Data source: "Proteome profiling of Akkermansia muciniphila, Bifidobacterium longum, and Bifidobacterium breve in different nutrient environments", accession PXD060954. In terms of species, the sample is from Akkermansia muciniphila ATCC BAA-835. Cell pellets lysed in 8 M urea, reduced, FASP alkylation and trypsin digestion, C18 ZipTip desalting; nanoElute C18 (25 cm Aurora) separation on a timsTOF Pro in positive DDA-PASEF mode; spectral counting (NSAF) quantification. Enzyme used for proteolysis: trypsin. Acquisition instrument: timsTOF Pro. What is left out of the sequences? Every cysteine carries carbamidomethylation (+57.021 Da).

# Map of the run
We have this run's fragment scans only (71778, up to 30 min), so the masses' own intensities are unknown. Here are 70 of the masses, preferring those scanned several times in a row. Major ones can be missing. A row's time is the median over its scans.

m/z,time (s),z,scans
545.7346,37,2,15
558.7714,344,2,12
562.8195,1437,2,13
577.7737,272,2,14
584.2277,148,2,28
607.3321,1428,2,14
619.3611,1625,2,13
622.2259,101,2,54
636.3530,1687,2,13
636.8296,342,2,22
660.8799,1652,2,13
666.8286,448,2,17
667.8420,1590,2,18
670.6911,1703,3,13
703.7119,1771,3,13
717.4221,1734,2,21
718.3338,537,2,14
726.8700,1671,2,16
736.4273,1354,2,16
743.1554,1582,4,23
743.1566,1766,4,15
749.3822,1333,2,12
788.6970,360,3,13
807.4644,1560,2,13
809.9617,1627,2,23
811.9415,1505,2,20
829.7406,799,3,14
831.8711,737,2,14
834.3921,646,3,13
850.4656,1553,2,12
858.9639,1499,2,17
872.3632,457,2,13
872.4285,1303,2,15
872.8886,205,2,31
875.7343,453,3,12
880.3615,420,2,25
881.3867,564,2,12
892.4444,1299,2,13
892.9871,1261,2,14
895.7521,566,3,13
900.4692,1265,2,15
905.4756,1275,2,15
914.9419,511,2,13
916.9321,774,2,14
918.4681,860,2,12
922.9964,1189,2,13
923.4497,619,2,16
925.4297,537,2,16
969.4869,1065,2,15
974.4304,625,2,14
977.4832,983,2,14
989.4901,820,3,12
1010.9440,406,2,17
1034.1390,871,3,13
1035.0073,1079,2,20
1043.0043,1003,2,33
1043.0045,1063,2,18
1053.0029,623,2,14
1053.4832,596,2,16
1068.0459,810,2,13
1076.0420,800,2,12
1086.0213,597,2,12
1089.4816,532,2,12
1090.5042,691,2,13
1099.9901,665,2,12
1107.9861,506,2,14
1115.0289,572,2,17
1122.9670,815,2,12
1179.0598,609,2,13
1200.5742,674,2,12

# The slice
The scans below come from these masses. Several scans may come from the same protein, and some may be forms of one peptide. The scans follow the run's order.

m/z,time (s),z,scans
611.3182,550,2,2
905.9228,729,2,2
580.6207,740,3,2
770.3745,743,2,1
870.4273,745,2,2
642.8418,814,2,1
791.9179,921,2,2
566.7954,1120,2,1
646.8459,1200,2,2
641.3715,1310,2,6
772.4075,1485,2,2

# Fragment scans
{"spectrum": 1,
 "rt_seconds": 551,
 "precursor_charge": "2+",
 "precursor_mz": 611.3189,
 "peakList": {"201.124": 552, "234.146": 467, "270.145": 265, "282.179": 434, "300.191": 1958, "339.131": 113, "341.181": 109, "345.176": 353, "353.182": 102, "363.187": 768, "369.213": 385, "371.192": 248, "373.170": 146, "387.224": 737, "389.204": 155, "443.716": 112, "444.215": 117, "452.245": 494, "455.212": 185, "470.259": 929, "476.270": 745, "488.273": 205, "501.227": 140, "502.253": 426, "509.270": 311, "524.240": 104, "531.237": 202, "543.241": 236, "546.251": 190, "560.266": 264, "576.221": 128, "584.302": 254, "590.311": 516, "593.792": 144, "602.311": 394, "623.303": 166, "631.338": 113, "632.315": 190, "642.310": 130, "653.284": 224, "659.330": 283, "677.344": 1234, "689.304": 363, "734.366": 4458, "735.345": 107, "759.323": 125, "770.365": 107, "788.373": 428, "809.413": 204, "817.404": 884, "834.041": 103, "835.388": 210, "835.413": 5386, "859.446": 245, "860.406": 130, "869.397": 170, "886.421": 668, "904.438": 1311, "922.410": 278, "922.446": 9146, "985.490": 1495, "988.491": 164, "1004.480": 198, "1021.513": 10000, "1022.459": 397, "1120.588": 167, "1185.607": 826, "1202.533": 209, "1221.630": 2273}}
What each peak is: 234.15 y2+, 363.19 y3+, 476.27 y4+, 590.31 y5+, 677.34 y6+, 734.37 y7+, 835.41 y8+, 922.45 y9+, 1021.51 y10+, 1120.59 y11+, 201.12 b2+, 300.19 b3+, 387.22 b4+, 488.27 b5+, 859.45 b9+, 988.49 b10+, 345.18 y3-H2O+, 659.33 y6-H2O+, 817.40 y8-H2O+, 904.44 y9-H2O+, 1004.48 y10-NH3+, 502.25 y10-H2O++, 282.18 b3-H2O+, 369.21 b4-H2O+, 470.26 b5-H2O+, 602.31 p-H2O++, 1221.63 p+
Candidate sequences:
* TVVSTGSNIESK | 0.99
Source protein: Redoxin domain protein (Amuc_2173, B2UPV2)

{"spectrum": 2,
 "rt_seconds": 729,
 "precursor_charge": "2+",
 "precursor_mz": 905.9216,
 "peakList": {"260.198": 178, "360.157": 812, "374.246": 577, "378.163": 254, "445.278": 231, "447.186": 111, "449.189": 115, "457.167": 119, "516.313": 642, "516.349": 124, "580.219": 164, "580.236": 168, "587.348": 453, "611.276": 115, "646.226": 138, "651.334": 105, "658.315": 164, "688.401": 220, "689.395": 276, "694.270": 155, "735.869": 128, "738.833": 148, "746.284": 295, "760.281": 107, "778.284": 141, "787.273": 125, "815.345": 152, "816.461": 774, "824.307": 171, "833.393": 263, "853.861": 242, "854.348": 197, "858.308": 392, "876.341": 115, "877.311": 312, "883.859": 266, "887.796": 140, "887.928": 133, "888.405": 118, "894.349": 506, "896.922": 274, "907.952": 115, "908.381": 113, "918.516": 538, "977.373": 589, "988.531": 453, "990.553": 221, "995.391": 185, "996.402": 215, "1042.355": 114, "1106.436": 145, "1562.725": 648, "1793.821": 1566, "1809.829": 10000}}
What each peak is: 260.20 y2+, 374.25 y3+, 445.28 y4+, 516.31 y5+, 587.35 y6+, 688.40 y7+, 816.46 y8+, 988.53 y10+, 1562.73 y15+, 378.16 b3+, 580.22 b5+, 694.27 b6+, 894.35 b8+, 995.39 b9+, 360.16 b3-H2O+, 447.19 b4-H2O+, 876.34 b8-H2O+, 877.31 b8-NH3+, 977.37 b9-H2O+, 1106.44 b10-NH3+, 896.92 p-H2O++, 996.40 b9+ iso1
Candidate sequences:
* FTESDNEATQTAAANLK | 0.99
Source protein: Redoxin domain protein (Amuc_2173, B2UPV2)

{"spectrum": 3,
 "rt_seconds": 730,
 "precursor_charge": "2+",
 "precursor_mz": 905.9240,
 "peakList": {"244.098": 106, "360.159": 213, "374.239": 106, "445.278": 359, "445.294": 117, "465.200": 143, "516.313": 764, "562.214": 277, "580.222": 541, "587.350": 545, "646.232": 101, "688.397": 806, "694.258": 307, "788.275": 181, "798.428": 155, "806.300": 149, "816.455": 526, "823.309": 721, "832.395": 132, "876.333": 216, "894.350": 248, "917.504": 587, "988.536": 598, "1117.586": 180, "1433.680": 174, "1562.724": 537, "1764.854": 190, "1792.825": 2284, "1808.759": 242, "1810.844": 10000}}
Same precursor as scan 2 and at about the same time. The peaks in common include that scan's y3+, y4+, y5+, y6+, y7+, y8+, y10+ and y15+.
What each peak is: 374.24 y3+, 445.28 y4+, 516.31 y5+, 587.35 y6+, 688.40 y7+, 816.46 y8+, 917.50 y9+, 988.54 y10+, 1117.59 y11+, 1433.68 y14+, 1562.72 y15+, 832.40 y16++, 465.20 b4+, 580.22 b5+, 694.26 b6+, 823.31 b7+, 894.35 b8+, 360.16 b3-H2O+, 562.21 b5-H2O+, 876.33 b8-H2O+, 1810.84 p+
Candidate sequences:
* FTESDNEATQTAAANLK | 0.99
Source protein: Redoxin domain protein (Amuc_2173, B2UPV2)

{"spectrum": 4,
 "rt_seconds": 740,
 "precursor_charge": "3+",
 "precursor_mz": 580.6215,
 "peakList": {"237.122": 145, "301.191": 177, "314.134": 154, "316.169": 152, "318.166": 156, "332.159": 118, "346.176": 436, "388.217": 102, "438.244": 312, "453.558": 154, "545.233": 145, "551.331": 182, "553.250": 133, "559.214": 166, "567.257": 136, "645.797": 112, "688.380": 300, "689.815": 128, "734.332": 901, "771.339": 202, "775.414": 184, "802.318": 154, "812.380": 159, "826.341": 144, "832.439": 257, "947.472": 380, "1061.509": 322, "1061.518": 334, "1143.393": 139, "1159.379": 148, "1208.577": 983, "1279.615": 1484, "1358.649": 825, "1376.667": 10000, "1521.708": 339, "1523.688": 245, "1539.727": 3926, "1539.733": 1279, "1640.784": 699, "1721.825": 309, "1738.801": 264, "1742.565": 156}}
What each peak is: 301.19 y3+, 438.24 y4+, 551.33 y5+, 688.38 y6+, 775.41 y7+, 388.22 y7++, 832.44 y8+, 947.47 y9+, 1061.51 y10+, 1208.58 y11+, 1279.62 y12+, 1376.67 y13+, 1539.73 y14+, 1640.78 y15+, 1358.65 y13-H2O+, 1521.71 y14-H2O+, 812.38 y15-NH3++, 346.18 b3-H2O+, 332.16 internal YPA, 545.23 internal PAFND
Candidate sequences:
* VTYPAFNDGSHIHGPK | 0.99
Source protein: Redoxin domain protein (Amuc_2173, B2UPV2)

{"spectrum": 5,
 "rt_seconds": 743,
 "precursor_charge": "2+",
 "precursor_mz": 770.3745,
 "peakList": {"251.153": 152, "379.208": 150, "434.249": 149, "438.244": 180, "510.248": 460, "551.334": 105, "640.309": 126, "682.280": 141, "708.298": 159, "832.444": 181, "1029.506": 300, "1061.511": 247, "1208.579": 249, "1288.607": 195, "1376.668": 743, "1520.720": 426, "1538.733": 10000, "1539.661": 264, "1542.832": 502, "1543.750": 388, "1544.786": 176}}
Compared with scan 4, the neutral mass is about 200.11 Da lighter. Recurring here: that scan's y4+, y5+, y8+, y10+, y11+ and y13+.
What each peak is: 438.24 y4+, 551.33 y5+, 832.44 y8+, 1061.51 y10+, 1208.58 y11+, 640.31 y12++, 1376.67 y13+, 708.30 b6+, 379.21 y7-H2O++
Candidate sequences:
* YPAFNDGSHIHGPK | 0.90
Source protein: Redoxin domain protein (Amuc_2173, B2UPV2)

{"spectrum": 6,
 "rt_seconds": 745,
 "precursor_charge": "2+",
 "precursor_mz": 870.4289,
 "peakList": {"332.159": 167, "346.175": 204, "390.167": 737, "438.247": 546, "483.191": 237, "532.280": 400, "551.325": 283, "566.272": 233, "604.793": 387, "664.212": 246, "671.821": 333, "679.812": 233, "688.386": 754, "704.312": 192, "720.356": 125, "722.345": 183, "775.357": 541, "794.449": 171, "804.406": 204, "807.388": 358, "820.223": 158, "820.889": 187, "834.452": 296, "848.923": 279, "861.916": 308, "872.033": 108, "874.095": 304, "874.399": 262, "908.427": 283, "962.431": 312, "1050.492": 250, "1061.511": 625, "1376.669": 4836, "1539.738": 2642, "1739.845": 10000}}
Same neutral mass as scan 4, at another charge and at about the same time. Shared peaks include scan 4's y4+, y5+, y6+, y10+, y13+ and y14+.
What each peak is: 438.25 y4+, 551.33 y5+, 688.39 y6+, 1061.51 y10+, 604.79 y11++, 1376.67 y13+, 1539.74 y14+, 820.89 y15++, 532.28 b5+, 908.43 b8+, 346.18 b3-H2O+, 861.92 p-NH3++, 1739.85 p+, 332.16 internal YPA
Candidate sequences:
* VTYPAFNDGSHIHGPK | 0.99
Source protein: Redoxin domain protein (Amuc_2173, B2UPV2)

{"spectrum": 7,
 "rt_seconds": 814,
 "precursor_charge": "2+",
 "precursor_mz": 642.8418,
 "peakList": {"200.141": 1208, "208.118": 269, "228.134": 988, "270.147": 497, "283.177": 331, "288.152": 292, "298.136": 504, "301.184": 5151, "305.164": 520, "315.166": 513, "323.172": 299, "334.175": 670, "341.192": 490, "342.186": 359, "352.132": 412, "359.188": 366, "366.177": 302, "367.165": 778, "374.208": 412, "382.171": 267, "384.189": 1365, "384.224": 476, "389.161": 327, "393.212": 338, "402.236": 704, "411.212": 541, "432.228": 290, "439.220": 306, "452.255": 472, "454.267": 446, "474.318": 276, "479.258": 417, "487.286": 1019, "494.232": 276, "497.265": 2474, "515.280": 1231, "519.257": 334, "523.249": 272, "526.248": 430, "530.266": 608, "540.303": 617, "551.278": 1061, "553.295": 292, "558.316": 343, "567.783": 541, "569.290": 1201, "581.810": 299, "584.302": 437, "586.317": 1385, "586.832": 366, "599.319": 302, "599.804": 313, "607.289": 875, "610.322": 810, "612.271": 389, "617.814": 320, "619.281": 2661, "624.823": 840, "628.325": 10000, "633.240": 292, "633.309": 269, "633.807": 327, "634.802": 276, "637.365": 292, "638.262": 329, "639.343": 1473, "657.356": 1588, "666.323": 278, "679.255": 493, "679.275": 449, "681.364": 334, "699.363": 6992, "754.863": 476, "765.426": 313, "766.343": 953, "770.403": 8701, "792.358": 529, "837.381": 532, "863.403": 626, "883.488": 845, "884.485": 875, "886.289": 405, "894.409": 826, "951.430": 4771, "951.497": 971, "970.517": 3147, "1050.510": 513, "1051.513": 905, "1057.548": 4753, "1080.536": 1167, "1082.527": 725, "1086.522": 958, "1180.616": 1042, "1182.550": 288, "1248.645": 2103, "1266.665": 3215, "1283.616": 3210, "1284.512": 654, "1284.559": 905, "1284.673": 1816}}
What each peak is: 301.18 y3+, 402.24 y4+, 628.33 y6+, 699.36 y7+, 770.40 y8+, 883.49 y9+, 970.52 y10+, 1057.55 y11+, 228.13 b2+, 315.17 b3+, 515.28 b5+, 586.32 b6+, 657.36 b7+, 283.18 y3-H2O+, 384.22 y4-H2O+, 610.32 y6-H2O+, 298.14 b3-NH3+, 384.19 b4-H2O+, 497.27 b5-H2O+, 569.29 b6-NH3+, 639.34 b7-H2O+, 200.14 a2+, 487.29 a5+, 1284.67 p+, 288.15 internal LSS, 884.49 y9+ iso1
Candidate sequences:
* NLSSLAAPETPGK | 0.99
Source protein: Redoxin domain protein (Amuc_2173, B2UPV2)
Further peaks fit a co-eluting peptide: AYVGGAFPSACGK/2 at m/z 642.80, with 334.18 b3+, 519.26 b6+, 619.28 y6+, 666.32 b7+, 894.41 y9+, 951.43 y10+

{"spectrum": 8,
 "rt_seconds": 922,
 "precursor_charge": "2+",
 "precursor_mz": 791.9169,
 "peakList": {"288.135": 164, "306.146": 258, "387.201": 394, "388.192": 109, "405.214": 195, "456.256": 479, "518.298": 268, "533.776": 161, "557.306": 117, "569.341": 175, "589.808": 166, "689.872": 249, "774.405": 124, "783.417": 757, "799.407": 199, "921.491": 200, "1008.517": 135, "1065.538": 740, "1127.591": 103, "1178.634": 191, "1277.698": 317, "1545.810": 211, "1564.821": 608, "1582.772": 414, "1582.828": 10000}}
What each peak is: 456.26 y4+, 569.34 y5+, 921.49 y8+, 1008.52 y9+, 1065.54 y10+, 1178.63 y11+, 589.81 y11++, 1277.70 y12+, 689.87 y13++, 306.15 b3+, 405.21 b4+, 518.30 b5+, 799.41 b8+, 1127.59 b11+, 288.14 b3-H2O+, 387.20 b4-H2O+, 557.31 b6-H2O+, 783.42 p-NH3++, 1582.83 p+
Candidate sequences:
* GFTVIGSHSQLPSPR | 0.99
Source protein: Redoxin domain protein (Amuc_2173, B2UPV2)

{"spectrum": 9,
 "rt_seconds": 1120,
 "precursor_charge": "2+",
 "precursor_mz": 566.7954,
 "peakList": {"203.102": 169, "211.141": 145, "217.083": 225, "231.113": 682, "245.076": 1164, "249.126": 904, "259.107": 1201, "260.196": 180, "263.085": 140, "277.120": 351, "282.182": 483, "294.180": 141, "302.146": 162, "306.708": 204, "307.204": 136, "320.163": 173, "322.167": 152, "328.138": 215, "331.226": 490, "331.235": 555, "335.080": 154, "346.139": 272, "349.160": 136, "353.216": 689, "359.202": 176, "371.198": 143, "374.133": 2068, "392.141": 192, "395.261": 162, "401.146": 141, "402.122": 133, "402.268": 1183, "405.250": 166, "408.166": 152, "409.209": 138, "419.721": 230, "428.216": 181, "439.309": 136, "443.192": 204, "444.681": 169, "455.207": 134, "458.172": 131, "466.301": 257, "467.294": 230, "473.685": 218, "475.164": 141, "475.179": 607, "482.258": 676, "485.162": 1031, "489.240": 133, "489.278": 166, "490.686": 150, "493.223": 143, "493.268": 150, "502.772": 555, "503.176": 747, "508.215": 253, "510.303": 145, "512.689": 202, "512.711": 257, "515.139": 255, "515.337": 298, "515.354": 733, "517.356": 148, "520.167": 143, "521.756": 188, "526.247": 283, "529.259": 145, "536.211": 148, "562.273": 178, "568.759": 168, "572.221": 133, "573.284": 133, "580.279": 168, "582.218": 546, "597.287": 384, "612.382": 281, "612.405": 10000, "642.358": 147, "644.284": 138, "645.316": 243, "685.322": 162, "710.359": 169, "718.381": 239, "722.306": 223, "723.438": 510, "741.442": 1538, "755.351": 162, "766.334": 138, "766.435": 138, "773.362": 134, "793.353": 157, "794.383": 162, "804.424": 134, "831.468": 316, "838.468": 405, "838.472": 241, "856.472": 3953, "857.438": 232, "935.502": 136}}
What each peak is: 260.20 y2+, 331.24 y3+, 402.27 y4+, 515.35 y5+, 612.41 y6+, 306.71 y6++, 741.44 y7+, 856.47 y8+, 277.12 b2+, 392.14 b3+, 723.44 y7-H2O+, 838.47 y8-H2O+, 493.27 y9-H2O++, 259.11 b2-H2O+, 374.13 b3-H2O+, 503.18 b4-H2O+, 249.13 a2+, 211.14 internal PL, 217.08 internal DE-CO, 245.08 internal DE, 282.18 internal PLA, 353.22 internal PLAA, 466.30 internal PLAAL
Candidate sequences:
* EFDEPLAALK | 0.99
Source protein: Redoxin domain protein (Amuc_2173, B2UPV2)

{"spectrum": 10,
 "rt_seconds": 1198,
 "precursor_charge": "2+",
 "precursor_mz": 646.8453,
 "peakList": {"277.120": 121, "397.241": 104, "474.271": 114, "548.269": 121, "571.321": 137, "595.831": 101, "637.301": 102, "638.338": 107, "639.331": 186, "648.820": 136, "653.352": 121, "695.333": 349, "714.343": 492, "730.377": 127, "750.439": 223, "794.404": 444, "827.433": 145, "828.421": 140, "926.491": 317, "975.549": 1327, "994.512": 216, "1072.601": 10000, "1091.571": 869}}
What each peak is: 750.44 y6+, 975.55 y8+, 1072.60 y9+, 638.34 p-NH3++, 714.34 internal PPQLYD, 730.38 internal PQLYDL
Candidate sequences:
* GYPPQLYDLVK | 0.90
Source protein: Redoxin domain protein (Amuc_2173, B2UPV2)

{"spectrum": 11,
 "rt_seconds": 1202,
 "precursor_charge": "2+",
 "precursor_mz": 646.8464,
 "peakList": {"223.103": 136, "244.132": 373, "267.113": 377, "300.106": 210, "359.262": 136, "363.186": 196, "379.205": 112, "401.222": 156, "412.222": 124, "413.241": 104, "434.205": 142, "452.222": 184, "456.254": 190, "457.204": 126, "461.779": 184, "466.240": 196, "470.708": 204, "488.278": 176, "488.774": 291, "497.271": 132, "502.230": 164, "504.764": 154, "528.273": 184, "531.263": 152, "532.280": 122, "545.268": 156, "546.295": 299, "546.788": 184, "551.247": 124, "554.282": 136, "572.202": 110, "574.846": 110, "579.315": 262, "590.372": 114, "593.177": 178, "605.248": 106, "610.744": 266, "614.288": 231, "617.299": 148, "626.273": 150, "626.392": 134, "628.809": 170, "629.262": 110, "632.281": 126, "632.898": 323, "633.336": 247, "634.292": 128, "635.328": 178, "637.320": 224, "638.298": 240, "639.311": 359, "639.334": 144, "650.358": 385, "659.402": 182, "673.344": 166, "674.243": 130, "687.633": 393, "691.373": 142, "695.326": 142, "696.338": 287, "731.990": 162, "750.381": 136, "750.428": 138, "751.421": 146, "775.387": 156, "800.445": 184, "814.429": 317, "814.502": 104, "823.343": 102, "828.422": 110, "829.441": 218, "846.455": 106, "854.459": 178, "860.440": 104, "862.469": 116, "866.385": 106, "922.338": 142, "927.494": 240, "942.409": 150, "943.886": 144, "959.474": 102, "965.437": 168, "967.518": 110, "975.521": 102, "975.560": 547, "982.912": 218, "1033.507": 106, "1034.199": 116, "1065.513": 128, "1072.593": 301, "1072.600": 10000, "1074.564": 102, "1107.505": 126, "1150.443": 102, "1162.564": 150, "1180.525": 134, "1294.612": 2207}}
Same precursor as scan 10 and at about the same time. Recurring here: scan 10's y6+, y8+ and y9+.
What each peak is: 359.26 y3+, 750.43 y6+, 975.56 y8+, 488.28 y8++, 1072.60 y9+, 639.31 b6-NH3+
Candidate sequences:
* GYPPQLYDLVK | 0.80
Source protein: Redoxin domain protein (Amuc_2173, B2UPV2), if the peptide is right

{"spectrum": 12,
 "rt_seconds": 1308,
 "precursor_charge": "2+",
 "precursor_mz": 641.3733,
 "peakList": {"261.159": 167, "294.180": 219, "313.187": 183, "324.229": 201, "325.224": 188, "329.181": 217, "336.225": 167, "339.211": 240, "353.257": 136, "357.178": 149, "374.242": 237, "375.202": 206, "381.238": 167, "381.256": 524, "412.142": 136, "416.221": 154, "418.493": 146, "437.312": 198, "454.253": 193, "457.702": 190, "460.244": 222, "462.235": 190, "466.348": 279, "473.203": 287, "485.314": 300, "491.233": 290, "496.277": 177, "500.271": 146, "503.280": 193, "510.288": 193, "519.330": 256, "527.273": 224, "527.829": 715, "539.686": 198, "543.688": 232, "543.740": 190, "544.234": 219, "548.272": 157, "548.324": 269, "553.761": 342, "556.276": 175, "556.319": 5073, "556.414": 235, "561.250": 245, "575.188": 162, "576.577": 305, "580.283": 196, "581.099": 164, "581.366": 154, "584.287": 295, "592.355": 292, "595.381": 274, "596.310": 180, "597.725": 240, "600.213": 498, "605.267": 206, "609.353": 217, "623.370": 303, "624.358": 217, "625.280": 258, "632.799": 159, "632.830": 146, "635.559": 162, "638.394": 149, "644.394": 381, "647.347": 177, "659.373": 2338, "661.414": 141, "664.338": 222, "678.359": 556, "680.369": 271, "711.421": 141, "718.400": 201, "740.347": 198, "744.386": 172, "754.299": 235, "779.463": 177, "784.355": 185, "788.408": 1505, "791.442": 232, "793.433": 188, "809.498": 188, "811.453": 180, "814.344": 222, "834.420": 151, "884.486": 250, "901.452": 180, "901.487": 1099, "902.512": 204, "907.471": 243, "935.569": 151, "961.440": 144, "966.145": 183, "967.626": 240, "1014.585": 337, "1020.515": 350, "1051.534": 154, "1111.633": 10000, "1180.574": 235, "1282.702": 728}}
What each peak is: 261.16 y2+, 374.24 y3+, 503.28 y4+, 659.37 y6+, 788.41 y7+, 901.49 y8+, 1014.59 y9+, 1111.63 y10+, 556.32 y10++, 381.26 b4+, 623.37 b6+, 779.46 b8+, 884.49 y8-NH3+, 595.38 a6+, 324.23 internal LPI, 357.18 internal ELN, 437.31 internal LPIL, 510.29 internal PILEG
Candidate sequences:
* GLPILEGVELNK | 0.99
Source protein: Redoxin domain protein (Amuc_2173, B2UPV2)

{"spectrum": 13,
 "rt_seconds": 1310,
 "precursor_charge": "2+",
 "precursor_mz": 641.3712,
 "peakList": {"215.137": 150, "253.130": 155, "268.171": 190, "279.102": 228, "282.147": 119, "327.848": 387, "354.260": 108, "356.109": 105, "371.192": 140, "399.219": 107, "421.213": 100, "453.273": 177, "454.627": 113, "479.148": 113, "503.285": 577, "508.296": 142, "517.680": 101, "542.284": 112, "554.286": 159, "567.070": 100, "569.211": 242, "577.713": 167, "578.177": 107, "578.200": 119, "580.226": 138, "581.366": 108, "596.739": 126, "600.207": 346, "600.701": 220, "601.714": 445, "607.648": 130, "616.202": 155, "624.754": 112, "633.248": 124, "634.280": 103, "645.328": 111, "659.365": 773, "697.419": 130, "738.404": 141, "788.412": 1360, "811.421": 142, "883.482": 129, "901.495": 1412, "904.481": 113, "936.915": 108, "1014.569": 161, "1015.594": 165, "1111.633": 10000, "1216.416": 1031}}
Same precursor as scan 12 and at about the same time. The peaks in common include scan 12's y4+, y6+, y7+, y8+, y9+ and y10+.
What each peak is: 503.29 y4+, 659.37 y6+, 788.41 y7+, 901.50 y8+, 1014.57 y9+, 1111.63 y10+, 883.48 y8-H2O+
Candidate sequences:
* GLPILEGVELNK | 0.99
Source protein: Redoxin domain protein (Amuc_2173, B2UPV2)

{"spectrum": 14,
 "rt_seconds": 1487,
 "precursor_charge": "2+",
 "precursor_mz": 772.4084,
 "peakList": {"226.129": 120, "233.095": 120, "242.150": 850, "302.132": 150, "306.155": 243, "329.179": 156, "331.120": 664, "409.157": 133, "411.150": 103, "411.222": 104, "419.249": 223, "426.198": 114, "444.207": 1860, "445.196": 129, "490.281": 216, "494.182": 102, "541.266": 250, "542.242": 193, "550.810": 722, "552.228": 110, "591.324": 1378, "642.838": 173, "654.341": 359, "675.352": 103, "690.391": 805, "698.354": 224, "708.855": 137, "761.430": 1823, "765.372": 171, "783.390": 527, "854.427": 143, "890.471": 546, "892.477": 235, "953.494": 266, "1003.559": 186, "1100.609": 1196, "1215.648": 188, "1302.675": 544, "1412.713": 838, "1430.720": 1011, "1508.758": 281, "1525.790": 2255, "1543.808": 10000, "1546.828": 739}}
What each peak is: 306.16 y2+, 419.25 y3+, 490.28 y4+, 591.32 y5+, 690.39 y6+, 761.43 y7+, 890.47 y8+, 1003.56 y9+, 1100.61 y10+, 550.81 y10++, 1215.65 y11+, 1302.68 y12+, 1430.72 y13+, 242.15 b2+, 329.18 b3+, 444.21 b4+, 541.27 b5+, 654.34 b6+, 783.39 b7+, 854.43 b8+, 953.49 b9+, 642.84 y12-H2O++, 1412.71 y13-H2O+, 426.20 b4-H2O+, 765.37 b7-H2O+, 1543.81 p+, 411.22 internal PLEA
Candidate sequences:
* IQSDPLEAVTAIMR | 0.99
Source protein: Redoxin domain protein (Amuc_2173, B2UPV2)

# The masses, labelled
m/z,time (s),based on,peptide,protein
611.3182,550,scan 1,TVVSTGSNIESK,Redoxin domain protein (B2UPV2)
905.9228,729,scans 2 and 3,FTESDNEATQTAAANLK,Redoxin domain protein (B2UPV2)
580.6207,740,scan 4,VTYPAFNDGSHIHGPK,Redoxin domain protein (B2UPV2)
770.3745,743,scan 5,YPAFNDGSHIHGPK,Redoxin domain protein (B2UPV2)
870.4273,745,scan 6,VTYPAFNDGSHIHGPK,Redoxin domain protein (B2UPV2)
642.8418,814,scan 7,NLSSLAAPETPGK,Redoxin domain protein (B2UPV2)
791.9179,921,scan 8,GFTVIGSHSQLPSPR,Redoxin domain protein (B2UPV2)
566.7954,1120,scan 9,EFDEPLAALK,Redoxin domain protein (B2UPV2)
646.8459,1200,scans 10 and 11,GYPPQLYDLVK,Redoxin domain protein (B2UPV2)
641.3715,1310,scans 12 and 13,GLPILEGVELNK,Redoxin domain protein (B2UPV2)
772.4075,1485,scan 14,IQSDPLEAVTAIMR,Redoxin domain protein (B2UPV2)

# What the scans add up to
- Scans 1, 2, 3, 4, 5, 6, 7, 8, 9, 10, 12, 13 and 14: 10 peptides of Redoxin domain protein (Amuc_2173, B2UPV2). These scans cover residues 33-48, 89-103, 148-158, 167-178, 185-196, 231-244, 254-263, 306-322 and 324-336 of its 336 residues. Scan 11 may belong here too.